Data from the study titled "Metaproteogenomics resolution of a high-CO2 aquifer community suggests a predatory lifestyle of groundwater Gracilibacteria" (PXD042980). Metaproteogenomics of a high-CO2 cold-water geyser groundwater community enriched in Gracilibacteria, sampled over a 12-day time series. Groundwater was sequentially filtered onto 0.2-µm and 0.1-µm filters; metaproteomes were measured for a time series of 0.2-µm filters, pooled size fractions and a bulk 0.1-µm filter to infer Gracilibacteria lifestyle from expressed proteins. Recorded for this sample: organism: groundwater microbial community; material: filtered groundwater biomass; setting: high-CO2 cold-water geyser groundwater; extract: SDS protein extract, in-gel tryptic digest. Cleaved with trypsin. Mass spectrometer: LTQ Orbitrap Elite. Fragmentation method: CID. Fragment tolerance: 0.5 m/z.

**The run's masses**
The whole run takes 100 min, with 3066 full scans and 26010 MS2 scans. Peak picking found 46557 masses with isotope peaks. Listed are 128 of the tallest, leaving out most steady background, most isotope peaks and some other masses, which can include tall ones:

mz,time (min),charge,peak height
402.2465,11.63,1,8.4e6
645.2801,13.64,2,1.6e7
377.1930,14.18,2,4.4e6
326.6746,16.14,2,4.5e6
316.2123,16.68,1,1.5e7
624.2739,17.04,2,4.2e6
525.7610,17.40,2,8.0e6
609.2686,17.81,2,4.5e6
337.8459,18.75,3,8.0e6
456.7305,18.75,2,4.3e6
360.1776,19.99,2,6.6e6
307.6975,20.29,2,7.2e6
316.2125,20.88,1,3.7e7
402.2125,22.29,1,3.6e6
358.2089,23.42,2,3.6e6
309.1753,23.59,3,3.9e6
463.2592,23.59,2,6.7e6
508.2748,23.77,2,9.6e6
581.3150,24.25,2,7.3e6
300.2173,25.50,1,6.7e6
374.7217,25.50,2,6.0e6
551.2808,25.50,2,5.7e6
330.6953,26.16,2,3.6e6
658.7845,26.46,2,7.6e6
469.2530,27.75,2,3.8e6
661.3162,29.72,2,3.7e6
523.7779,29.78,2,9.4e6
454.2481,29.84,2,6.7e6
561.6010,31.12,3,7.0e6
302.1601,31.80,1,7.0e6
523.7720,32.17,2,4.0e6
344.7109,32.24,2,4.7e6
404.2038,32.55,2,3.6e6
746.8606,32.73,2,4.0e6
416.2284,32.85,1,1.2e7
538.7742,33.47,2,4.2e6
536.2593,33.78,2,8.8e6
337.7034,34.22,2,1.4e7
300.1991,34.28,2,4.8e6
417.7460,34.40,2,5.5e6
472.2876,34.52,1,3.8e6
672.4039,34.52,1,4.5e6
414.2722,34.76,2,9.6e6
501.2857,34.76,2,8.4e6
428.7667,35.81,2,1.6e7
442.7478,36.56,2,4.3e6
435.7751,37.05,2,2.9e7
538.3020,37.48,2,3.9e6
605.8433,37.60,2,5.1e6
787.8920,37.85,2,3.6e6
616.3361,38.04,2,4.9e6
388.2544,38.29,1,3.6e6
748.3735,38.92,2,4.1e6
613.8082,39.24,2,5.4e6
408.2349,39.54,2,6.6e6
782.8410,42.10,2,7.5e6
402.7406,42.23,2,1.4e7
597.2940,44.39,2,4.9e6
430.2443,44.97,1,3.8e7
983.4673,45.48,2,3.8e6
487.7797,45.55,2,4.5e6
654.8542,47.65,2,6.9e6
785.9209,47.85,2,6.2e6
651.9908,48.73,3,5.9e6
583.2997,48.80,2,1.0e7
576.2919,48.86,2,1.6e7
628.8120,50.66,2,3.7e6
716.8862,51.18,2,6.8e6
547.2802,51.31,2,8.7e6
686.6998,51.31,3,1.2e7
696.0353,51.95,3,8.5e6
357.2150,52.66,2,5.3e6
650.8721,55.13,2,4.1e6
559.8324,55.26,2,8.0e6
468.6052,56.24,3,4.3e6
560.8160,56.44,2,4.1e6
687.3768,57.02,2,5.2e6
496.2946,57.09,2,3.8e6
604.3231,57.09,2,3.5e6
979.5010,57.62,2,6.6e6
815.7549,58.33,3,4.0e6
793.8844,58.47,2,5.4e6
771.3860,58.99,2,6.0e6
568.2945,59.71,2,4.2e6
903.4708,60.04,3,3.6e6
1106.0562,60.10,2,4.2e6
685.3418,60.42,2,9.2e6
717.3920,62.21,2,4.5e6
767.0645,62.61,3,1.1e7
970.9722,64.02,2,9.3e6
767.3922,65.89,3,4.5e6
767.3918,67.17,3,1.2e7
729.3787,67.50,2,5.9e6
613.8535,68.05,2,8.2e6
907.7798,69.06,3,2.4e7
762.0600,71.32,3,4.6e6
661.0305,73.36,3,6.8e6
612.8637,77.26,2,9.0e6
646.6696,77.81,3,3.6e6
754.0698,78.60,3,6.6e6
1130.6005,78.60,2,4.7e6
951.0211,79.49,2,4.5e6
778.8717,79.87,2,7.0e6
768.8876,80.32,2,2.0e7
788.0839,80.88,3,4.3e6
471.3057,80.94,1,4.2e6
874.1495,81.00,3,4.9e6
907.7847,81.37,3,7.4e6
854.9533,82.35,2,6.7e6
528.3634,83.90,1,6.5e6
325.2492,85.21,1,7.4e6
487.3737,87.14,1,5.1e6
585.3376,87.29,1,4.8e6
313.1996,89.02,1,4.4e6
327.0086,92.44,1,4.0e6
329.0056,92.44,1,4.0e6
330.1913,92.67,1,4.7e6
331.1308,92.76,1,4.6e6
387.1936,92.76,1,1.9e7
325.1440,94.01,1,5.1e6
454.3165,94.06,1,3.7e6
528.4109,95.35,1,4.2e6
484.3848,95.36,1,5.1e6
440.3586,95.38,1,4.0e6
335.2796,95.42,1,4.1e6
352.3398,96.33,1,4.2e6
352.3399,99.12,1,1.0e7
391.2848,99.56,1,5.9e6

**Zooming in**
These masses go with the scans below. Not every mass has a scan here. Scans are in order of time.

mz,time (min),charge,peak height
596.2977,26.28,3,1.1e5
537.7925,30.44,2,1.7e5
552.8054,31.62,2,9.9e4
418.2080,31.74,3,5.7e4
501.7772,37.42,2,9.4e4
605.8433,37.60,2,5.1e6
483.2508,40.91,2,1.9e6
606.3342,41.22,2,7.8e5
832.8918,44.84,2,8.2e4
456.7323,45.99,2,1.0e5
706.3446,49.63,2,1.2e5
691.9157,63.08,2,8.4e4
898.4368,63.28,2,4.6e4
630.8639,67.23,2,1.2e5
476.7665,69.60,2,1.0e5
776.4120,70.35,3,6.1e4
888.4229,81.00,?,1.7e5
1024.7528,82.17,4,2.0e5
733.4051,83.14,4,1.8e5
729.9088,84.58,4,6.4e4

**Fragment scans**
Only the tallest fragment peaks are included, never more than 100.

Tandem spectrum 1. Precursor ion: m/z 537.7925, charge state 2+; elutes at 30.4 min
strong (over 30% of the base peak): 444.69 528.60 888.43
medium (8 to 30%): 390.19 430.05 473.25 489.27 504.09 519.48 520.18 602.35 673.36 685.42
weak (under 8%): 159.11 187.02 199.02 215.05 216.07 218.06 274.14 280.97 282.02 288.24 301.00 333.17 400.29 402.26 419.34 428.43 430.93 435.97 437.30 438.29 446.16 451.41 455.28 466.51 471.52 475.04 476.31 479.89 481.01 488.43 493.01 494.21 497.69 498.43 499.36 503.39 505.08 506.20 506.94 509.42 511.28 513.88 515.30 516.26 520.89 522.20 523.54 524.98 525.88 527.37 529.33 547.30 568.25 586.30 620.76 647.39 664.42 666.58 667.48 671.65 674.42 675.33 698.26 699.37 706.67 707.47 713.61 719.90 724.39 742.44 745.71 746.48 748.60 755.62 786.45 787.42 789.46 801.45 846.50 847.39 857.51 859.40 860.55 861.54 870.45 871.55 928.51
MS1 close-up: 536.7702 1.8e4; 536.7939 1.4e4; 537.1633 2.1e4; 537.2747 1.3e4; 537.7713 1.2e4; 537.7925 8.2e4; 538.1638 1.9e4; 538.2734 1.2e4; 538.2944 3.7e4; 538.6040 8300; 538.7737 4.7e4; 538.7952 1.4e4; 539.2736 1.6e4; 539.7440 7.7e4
Fragment ions: {"218.06": "y2", "333.17": "y3", "390.19": "y4", "489.27": "y5", "602.35": "y6", "673.36": "y7", "801.45": "y8", "888.43": "y9", "444.69": "y9(2+)", "187.02": "b2", "274.14": "b3", "402.26": "b4", "473.25": "b5", "586.30": "b6", "685.42": "b7", "742.44": "b8", "857.51": "b9", "928.51": "b10", "870.45": "y9-18", "455.28": "b5-18", "724.39": "b8-18", "159.11": "a2", "528.60": "prec-18(2+)", "674.42": "y7 isotope"}
Peptide call: SVSQALVGDAK 0.99

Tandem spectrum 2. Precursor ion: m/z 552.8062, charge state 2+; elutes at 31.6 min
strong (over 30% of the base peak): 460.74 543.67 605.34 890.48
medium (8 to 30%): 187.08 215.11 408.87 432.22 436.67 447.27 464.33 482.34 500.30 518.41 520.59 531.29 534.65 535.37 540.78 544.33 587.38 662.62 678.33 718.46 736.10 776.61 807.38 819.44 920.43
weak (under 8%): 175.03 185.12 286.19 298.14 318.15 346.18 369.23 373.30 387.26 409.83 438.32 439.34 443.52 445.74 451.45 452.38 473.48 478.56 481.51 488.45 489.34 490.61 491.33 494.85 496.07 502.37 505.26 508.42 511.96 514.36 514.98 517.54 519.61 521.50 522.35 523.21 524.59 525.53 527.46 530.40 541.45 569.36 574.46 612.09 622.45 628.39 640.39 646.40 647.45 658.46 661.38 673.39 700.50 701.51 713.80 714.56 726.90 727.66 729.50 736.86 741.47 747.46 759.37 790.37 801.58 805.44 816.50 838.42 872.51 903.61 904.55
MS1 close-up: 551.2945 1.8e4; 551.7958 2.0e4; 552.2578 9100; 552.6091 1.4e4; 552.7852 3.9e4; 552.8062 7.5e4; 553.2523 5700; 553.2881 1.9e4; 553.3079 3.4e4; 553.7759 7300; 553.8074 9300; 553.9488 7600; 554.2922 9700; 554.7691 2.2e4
Fragment ions: {"346.18": "y3", "447.27": "y4", "518.41": "y5", "605.34": "y6", "718.46": "y7", "819.44": "y8", "890.48": "y9", "215.11": "b2", "286.19": "b3", "387.26": "b4", "500.30": "b5", "587.38": "b6", "658.46": "b7", "759.37": "b8", "816.50": "b9", "872.51": "y9-18", "369.23": "b4-18", "482.34": "b5-18", "569.36": "b6-18", "640.39": "b7-18", "741.47": "b8-18", "187.08": "a2", "543.67": "prec-18(2+)"}
Peptide call: TLATLSATGNR 0.99

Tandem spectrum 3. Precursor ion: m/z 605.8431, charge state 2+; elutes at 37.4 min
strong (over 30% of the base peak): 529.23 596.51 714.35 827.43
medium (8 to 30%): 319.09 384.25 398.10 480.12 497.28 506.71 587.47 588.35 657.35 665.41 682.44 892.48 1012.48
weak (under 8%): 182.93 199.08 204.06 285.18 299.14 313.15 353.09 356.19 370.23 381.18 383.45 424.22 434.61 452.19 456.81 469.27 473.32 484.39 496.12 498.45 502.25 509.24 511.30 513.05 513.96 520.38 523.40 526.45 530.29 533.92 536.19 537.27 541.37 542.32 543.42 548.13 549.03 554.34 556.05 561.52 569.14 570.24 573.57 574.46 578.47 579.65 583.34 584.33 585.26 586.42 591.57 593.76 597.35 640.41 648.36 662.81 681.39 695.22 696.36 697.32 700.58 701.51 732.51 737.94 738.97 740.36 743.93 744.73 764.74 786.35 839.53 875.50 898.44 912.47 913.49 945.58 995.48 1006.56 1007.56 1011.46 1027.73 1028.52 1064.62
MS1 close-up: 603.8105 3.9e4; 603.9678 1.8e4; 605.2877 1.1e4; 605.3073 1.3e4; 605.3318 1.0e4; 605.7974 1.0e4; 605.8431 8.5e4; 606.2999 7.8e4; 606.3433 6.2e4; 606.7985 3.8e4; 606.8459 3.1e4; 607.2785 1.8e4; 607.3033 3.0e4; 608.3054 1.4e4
Fragment ions: {"204.06": "y2", "319.09": "y3", "529.23": "y5", "657.35": "y6", "714.35": "y7", "827.43": "y8", "898.44": "y9", "1012.48": "y10", "506.71": "y10(2+)", "199.08": "b2", "313.15": "b3", "384.25": "b4", "497.28": "b5", "554.34": "b6", "682.44": "b7", "892.48": "b9", "1007.56": "b10", "1064.62": "b11", "511.30": "y5-18", "696.36": "y7-18", "995.48": "y10-17", "480.12": "b5-17", "537.27": "b6-17", "665.41": "b7-17", "875.50": "b9-17", "285.18": "a3", "356.19": "a4", "469.27": "a5", "596.51": "prec-18(2+)", "498.45": "b5 isotope", "530.29": "y5 isotope"}
Peptide call: VVNALGQPIDGK 0.99

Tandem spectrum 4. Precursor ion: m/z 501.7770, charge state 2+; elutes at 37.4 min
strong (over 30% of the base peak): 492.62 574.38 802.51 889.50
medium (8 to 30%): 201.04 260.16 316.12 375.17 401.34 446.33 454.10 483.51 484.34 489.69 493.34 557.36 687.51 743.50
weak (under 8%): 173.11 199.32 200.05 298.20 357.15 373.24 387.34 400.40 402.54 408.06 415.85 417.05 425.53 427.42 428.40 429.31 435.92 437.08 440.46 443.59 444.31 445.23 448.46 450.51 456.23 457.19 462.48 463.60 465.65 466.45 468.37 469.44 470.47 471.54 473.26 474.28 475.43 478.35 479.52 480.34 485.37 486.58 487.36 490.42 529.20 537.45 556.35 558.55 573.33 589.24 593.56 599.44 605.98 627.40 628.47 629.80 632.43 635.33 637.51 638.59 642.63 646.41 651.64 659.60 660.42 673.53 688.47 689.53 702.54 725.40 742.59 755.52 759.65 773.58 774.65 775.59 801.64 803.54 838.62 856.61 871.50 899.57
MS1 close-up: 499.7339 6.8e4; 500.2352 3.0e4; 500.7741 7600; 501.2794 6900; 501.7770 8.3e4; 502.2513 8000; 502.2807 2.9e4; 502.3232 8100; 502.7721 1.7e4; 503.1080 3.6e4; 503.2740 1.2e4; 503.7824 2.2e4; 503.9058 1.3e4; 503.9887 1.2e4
Fragment ions: {"260.16": "y2", "375.17": "y3", "446.33": "y4", "574.38": "y5", "687.51": "y6", "802.51": "y7", "201.04": "b2", "316.12": "b3", "557.36": "b5", "628.47": "b6", "743.50": "b7", "556.35": "y5-18", "298.20": "b3-18", "725.40": "b7-18", "173.11": "a2", "492.62": "prec-18(2+)", "558.55": "b5 isotope", "688.47": "y6 isotope", "803.54": "y7 isotope"}
Peptide call: EADLKADIK 0.98

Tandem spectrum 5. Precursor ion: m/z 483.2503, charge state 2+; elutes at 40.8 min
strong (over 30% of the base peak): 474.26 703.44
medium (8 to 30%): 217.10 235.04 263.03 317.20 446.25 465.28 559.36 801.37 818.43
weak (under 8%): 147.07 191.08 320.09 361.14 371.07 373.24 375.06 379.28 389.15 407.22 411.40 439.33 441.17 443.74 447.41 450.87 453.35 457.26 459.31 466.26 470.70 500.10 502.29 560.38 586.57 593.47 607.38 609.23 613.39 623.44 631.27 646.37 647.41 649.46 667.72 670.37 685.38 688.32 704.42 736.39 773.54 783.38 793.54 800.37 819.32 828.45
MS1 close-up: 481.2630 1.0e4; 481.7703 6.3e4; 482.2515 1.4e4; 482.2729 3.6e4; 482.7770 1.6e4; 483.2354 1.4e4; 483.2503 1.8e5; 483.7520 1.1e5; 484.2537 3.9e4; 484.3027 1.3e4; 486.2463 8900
Fragment ions: {"147.07": "y1", "317.20": "y3", "446.25": "y4", "559.36": "y5", "646.37": "y6", "703.44": "y7", "818.43": "y8", "263.03": "b2", "320.09": "b3", "407.22": "b4", "685.38": "y7-18", "800.37": "y8-18", "389.15": "b4-18", "631.27": "b6-18", "235.04": "a2", "801.37": "b8-18 or y8-17", "474.26": "prec-18(2+)", "447.41": "y4 isotope", "560.38": "y5 isotope", "647.41": "y6 isotope", "704.42": "y7 isotope"}
Peptide call: FDGSLEGIK 0.99

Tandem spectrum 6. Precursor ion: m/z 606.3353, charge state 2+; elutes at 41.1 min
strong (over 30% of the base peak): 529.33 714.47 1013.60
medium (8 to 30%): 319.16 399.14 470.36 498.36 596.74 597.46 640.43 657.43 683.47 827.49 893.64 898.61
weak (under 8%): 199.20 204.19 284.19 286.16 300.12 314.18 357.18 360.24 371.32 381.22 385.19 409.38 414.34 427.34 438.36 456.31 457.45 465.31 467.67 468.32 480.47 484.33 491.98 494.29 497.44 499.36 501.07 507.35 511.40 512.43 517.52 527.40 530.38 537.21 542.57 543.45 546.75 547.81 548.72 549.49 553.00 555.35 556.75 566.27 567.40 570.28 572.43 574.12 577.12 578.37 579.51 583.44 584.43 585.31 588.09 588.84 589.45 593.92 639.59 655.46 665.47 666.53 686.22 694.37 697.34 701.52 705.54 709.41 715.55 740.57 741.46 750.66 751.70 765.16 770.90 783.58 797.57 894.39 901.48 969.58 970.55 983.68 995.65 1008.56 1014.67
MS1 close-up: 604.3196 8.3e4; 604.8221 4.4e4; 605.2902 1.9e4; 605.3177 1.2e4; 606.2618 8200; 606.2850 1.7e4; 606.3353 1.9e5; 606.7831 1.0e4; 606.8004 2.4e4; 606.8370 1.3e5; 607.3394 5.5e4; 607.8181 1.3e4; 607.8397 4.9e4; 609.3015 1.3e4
Against scan 3, the neutral mass is about 0.98 Da heavier. The peaks in common include scan 3's b2, y2, y3, y5, y6, y7, y8 and y9.
Fragment ions: {"204.19": "y2", "319.16": "y3", "529.33": "y5", "657.43": "y6", "714.47": "y7", "827.49": "y8", "898.61": "y9", "1013.60": "y10", "507.35": "y10(2+)", "199.20": "b2", "314.18": "b3", "385.19": "b4", "498.36": "b5", "555.35": "b6", "683.47": "b7", "893.64": "b9", "1008.56": "b10", "511.40": "y5-18", "640.43": "y6-17", "697.34": "y7-17", "480.47": "b5-18", "286.16": "a3", "357.18": "a4", "470.36": "a5", "597.46": "prec-18(2+)", "499.36": "b5 isotope", "530.38": "y5 isotope", "715.55": "y7 isotope", "1014.67": "y10 isotope"}
Peptide call: VVN[+0.9840]ALGQPIDGK 0.99

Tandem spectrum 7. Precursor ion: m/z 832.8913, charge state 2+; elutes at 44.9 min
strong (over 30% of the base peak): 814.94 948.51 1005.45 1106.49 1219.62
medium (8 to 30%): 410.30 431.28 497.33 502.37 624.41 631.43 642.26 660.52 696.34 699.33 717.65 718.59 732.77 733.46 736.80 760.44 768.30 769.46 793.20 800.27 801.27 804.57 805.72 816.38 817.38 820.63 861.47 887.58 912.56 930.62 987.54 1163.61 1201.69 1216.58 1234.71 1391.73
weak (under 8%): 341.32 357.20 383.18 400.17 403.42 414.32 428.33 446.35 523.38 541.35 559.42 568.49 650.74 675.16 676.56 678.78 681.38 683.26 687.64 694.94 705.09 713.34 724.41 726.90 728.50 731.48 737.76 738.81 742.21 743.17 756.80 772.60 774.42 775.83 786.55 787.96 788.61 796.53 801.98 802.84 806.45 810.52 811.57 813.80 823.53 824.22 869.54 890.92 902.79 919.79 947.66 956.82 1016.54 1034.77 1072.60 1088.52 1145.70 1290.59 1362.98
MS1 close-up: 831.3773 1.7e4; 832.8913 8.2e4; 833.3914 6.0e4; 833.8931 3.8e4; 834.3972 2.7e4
Fragment ions: {"431.28": "y3", "502.37": "y4", "631.43": "y5", "760.44": "y6", "861.47": "y7", "948.51": "y8", "1005.45": "y9", "1106.49": "y10", "1219.62": "y11", "1391.73": "y13", "696.34": "y13(2+)", "446.35": "b5", "559.42": "b6", "660.52": "b7", "804.57": "b9", "1163.61": "b12", "1234.71": "b13", "414.32": "y3-17", "987.54": "y9-18", "1088.52": "y10-18", "1201.69": "y11-18", "357.20": "b4-18", "428.33": "b5-18", "541.35": "b6-18", "786.55": "b9-18", "887.58": "b10-18", "1016.54": "b11-18", "1145.70": "b12-18", "1216.58": "b13-18"}
Peptide call: SSVTALTGSTEEAQFH 0.99

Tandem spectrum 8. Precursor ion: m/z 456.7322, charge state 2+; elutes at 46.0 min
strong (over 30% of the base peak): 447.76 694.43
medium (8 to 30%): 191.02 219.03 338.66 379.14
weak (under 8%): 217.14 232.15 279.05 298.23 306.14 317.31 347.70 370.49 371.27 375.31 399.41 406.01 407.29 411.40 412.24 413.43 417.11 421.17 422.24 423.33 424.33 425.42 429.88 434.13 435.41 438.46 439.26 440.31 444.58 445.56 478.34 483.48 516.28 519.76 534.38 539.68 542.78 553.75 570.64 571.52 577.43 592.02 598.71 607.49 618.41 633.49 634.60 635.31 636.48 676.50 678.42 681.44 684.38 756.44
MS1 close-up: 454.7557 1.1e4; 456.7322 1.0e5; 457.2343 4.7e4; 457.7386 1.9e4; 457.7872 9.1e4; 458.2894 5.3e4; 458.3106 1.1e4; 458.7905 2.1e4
Fragment ions: {"232.15": "y2", "379.14": "y3", "478.34": "y4", "607.49": "y5", "694.43": "y6", "347.70": "y6(2+)", "219.03": "b2", "306.14": "b3", "435.41": "b4", "534.38": "b5", "681.44": "b6", "676.50": "y6-18", "338.66": "y6-18(2+)", "417.11": "b4-18", "516.28": "b5-18", "191.02": "a2", "447.76": "prec-18(2+)"}
Peptide call: AFSEVFGR 0.98

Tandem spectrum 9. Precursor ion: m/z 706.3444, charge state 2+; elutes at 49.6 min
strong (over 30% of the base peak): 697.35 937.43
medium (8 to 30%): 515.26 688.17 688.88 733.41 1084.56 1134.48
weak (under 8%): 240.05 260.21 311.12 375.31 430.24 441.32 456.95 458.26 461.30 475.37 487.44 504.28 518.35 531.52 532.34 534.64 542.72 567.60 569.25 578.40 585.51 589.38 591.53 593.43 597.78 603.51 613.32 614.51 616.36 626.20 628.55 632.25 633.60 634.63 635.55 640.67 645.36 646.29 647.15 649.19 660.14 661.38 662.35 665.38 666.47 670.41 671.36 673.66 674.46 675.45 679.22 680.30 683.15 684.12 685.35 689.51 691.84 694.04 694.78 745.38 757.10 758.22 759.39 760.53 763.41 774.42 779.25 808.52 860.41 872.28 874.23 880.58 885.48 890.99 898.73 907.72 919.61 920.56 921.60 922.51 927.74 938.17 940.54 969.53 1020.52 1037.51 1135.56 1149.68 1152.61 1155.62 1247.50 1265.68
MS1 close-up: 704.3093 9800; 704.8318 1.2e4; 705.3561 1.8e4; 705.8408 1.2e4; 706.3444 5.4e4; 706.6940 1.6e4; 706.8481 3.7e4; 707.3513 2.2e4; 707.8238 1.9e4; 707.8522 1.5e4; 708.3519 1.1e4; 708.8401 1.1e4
Fragment ions: {"260.21": "y2", "375.31": "y3", "632.25": "y5", "733.41": "y6", "937.43": "y8", "1084.56": "y9", "542.72": "y9(2+)", "1155.62": "y10", "578.40": "y10(2+)", "679.22": "b6", "919.61": "y8-18", "240.05": "b2-17", "311.12": "b3-17", "458.26": "b4-17", "515.26": "b5-17", "662.35": "b6-17", "1134.48": "b10-18", "697.35": "prec-18(2+)", "680.30": "b6 isotope", "920.56": "y8-18 isotope"}
Peptide call: QQAFGFTQEDIK 0.99

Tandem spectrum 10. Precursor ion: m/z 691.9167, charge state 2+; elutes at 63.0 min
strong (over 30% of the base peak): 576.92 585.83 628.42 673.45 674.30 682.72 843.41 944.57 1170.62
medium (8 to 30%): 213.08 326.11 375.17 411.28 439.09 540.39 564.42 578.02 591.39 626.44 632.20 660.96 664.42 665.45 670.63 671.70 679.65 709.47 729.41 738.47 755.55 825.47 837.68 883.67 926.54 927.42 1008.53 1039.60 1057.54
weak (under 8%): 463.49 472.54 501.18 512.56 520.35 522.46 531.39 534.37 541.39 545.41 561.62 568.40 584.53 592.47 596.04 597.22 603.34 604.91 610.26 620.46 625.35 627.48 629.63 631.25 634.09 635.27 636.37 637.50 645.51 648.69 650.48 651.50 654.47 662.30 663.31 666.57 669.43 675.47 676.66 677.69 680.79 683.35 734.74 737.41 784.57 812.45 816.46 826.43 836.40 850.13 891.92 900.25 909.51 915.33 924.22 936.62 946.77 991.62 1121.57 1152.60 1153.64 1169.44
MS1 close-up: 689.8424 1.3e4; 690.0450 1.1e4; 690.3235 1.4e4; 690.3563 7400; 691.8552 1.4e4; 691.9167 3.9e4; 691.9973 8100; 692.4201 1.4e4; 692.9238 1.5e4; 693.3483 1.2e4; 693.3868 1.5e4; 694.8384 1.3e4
Fragment ions: {"375.17": "y3", "531.39": "y5", "628.42": "y6", "729.41": "y7", "843.41": "y8", "944.57": "y9", "1057.54": "y10", "1170.62": "y11", "585.83": "y11(2+)", "213.08": "b2", "326.11": "b3", "439.09": "b4", "540.39": "b5", "654.47": "b6", "755.55": "b7", "909.51": "b9", "1008.53": "b10", "1121.57": "b11", "610.26": "y6-18", "825.47": "y8-18", "926.54": "y9-18", "1039.60": "y10-18", "1152.60": "y11-18", "1153.64": "y11-17", "576.92": "y11-18(2+)", "522.46": "b5-18", "737.41": "b7-18", "738.47": "b7-17", "991.62": "b10-17", "411.28": "a4", "626.44": "y12-18(2+) or a6", "682.72": "prec-18(2+)", "541.39": "b5 isotope", "927.42": "y9-18 isotope"}
Peptide call: LVLLTNTPGVLDK 0.99

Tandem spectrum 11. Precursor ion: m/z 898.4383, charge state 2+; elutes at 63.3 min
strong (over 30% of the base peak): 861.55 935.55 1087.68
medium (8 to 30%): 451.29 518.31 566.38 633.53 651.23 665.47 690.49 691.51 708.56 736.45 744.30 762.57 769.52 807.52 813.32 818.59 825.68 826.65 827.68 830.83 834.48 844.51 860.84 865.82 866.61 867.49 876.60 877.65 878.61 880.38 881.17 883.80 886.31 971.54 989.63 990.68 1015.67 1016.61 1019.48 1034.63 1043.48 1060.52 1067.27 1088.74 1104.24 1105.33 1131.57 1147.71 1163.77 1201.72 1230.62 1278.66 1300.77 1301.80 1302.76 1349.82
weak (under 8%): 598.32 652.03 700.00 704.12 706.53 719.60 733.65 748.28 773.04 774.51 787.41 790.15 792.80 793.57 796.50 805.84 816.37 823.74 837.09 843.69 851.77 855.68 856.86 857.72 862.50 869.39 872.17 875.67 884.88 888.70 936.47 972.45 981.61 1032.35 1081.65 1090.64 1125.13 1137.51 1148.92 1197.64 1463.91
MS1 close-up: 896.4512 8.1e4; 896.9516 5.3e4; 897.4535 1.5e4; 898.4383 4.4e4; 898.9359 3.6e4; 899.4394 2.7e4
Fragment ions: {"451.29": "y3", "566.38": "y4", "665.47": "y5", "736.45": "y6", "807.52": "y7", "878.61": "y8", "935.55": "y9", "1034.63": "y10", "1163.77": "y11", "1278.66": "y12", "1349.82": "y13", "1463.91": "y14", "796.50": "y15(2+)", "518.31": "b5", "989.63": "b10", "1060.52": "b11", "1131.57": "b12", "1230.62": "b13", "744.30": "b7-18", "844.51": "b8-17", "971.54": "b10-18", "1043.48": "b11-17", "861.55": "b8 or y8-17", "936.47": "y9 isotope"}
Peptide call: GFQNADEVGAAAVDYLR 0.99

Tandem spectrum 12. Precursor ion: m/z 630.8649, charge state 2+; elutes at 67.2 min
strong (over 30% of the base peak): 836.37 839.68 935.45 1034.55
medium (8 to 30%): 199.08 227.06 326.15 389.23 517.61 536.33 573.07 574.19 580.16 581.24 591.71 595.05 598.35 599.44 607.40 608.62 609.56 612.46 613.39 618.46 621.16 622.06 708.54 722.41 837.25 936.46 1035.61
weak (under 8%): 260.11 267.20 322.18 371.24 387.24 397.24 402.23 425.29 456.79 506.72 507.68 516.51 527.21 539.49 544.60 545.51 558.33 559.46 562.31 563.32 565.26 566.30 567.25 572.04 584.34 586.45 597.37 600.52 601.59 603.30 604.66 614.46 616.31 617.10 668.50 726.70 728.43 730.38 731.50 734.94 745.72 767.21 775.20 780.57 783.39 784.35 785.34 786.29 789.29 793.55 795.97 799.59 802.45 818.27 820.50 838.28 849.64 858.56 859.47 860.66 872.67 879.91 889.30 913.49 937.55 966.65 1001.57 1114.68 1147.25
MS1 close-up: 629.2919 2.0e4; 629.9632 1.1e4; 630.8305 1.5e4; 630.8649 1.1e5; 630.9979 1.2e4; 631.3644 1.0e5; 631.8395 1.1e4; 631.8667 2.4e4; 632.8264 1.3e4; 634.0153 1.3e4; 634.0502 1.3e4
Fragment ions: {"260.11": "y2", "389.23": "y3", "536.33": "y4", "607.40": "y5", "722.41": "y6", "836.37": "y7", "935.45": "y8", "1034.55": "y9", "227.06": "b2", "326.15": "b3", "425.29": "b4", "1001.57": "b9", "1114.68": "b10", "371.24": "y3-18", "199.08": "a2", "397.24": "a4", "622.06": "prec-18(2+)", "837.25": "y7 isotope", "936.46": "y8 isotope", "1035.61": "y9 isotope"}
Peptide call: LLVVNDAFELK 0.99

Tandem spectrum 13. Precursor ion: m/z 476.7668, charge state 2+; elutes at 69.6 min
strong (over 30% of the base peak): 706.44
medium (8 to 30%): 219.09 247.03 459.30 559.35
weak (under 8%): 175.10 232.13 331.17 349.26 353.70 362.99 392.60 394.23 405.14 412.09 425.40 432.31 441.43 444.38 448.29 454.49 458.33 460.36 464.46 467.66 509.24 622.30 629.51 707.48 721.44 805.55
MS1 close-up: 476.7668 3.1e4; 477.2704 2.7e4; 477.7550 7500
Fragment ions: {"175.10": "y1", "232.13": "y2", "331.17": "y3", "444.38": "y4", "559.35": "y5", "706.44": "y6", "353.70": "y6(2+)", "247.03": "b2", "394.23": "b3", "509.24": "b4", "622.30": "b5", "721.44": "b6", "219.09": "a2", "707.48": "y6 isotope"}
Peptide call: FVFDLVGR 0.99

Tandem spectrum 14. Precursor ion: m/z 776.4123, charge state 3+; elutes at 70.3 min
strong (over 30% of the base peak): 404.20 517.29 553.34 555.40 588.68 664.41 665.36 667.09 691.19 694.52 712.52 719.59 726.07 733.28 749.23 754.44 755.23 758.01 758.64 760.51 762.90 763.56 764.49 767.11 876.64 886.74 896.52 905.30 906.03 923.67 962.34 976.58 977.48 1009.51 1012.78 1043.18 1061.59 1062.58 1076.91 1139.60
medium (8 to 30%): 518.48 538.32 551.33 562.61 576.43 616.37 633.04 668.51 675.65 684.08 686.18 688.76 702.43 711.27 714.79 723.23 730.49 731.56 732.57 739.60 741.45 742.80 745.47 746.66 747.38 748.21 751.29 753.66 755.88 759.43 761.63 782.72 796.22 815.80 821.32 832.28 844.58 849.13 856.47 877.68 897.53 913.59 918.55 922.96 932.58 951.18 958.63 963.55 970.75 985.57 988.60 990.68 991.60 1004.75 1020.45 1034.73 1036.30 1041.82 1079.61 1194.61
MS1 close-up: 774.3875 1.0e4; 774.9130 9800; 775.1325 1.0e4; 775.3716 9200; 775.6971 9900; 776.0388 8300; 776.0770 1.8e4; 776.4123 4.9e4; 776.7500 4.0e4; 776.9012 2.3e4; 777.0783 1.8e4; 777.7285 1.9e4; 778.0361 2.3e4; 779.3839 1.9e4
Fragment ions: {"404.20": "y3", "517.29": "y4", "664.41": "y5", "763.56": "y6", "876.64": "y7", "1061.59": "y9", "702.43": "y13(2+)", "767.11": "y14(2+)", "886.74": "y17(2+)", "906.03": "b18(2+)", "1076.91": "b21(2+)", "518.48": "y4 isotope", "665.36": "y5 isotope", "1062.58": "y9 isotope"}
Peptide call: LQQDAAAPEISAAGQLVM[+15.9949]LTQR 0.90

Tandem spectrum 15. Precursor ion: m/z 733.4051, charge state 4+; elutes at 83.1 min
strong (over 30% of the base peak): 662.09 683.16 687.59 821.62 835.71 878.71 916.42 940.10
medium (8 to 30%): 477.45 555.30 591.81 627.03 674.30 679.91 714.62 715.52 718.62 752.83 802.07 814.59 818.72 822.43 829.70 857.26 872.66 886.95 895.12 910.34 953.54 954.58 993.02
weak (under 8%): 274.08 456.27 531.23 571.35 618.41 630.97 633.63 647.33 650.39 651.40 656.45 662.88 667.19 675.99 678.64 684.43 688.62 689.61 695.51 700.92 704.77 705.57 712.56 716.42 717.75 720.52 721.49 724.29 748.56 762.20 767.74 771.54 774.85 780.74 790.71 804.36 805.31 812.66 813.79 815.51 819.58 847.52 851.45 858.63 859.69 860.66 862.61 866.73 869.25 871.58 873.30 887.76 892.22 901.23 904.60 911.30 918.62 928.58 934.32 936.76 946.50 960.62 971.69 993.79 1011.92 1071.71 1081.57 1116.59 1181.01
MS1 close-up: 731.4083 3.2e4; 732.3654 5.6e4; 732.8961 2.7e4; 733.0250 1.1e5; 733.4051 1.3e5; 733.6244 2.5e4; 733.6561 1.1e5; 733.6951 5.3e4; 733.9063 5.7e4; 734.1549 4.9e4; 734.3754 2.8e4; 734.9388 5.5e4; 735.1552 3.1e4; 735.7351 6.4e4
Fragment ions: {"571.35": "y5", "684.43": "y6", "953.54": "y9", "477.45": "y9(2+)", "1081.57": "y10", "662.09": "y13(2+)", "718.62": "y14(2+)", "818.72": "y16(2+)", "886.95": "y17(2+)", "591.81": "y17(3+)", "993.02": "y19(2+)", "714.62": "y21(3+)", "752.83": "y22(3+)", "802.07": "y23(3+)", "835.71": "y24(3+)", "878.71": "y25(3+)", "940.10": "y27(3+)", "847.52": "b8", "946.50": "b9", "916.42": "y26(3+) or b18-18(2+)", "954.58": "y9 isotope"}
Peptide call: IAIETM[+15.9949]DGVLVHSLLGALKPGDIPAEVR 0.99

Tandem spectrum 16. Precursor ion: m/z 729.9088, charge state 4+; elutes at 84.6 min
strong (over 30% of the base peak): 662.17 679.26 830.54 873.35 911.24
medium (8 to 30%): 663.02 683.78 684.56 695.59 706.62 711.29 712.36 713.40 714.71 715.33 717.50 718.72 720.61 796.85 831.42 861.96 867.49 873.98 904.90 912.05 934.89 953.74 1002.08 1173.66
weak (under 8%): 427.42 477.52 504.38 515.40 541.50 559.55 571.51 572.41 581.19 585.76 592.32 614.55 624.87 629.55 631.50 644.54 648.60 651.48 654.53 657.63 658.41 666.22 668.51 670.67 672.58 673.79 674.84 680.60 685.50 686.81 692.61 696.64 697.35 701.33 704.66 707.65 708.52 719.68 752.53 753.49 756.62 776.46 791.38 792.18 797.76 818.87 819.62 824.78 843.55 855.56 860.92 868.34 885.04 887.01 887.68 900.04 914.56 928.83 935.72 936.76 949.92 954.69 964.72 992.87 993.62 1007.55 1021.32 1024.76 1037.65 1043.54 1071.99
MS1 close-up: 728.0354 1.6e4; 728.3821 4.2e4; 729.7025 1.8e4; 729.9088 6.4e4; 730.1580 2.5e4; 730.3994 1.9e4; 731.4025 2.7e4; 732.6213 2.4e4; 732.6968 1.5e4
Fragment ions: {"684.56": "y6", "953.74": "y9", "662.17": "y13(2+)", "718.72": "y14(2+)", "695.59": "y20(3+)", "714.71": "y21(3+)", "830.54": "y24(3+)", "873.35": "y25(3+)", "911.24": "y26(3+)", "934.89": "y27(3+)", "1043.54": "b10", "683.78": "b13(2+)", "796.85": "b15(2+) or y23(3+)", "685.50": "y6 isotope", "954.69": "y9 isotope"}
Peptide call: IAIETMDGVLVHSLLGALKPGDIPAEVR isolated at M+2 0.99

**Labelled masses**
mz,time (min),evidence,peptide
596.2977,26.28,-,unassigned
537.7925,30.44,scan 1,SVSQALVGDAK
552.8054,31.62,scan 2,TLATLSATGNR
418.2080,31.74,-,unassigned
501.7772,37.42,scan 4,EADLKADIK
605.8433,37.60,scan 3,VVNALGQPIDGK
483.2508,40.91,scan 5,FDGSLEGIK
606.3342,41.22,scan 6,VVN[+0.9840]ALGQPIDGK
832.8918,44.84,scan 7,SSVTALTGSTEEAQFH
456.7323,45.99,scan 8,AFSEVFGR
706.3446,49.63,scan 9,QQAFGFTQEDIK
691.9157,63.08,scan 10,LVLLTNTPGVLDK
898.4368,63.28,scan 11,GFQNADEVGAAAVDYLR
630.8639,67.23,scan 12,LLVVNDAFELK
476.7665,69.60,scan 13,FVFDLVGR
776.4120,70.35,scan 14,LQQDAAAPEISAAGQLVM[+15.9949]LTQR
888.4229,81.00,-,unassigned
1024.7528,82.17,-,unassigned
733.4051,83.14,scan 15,IAIETM[+15.9949]DGVLVHSLLGALKPGDIPAEVR
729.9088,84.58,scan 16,IAIETMDGVLVHSLLGALKPGDIPAEVR isolated at M+2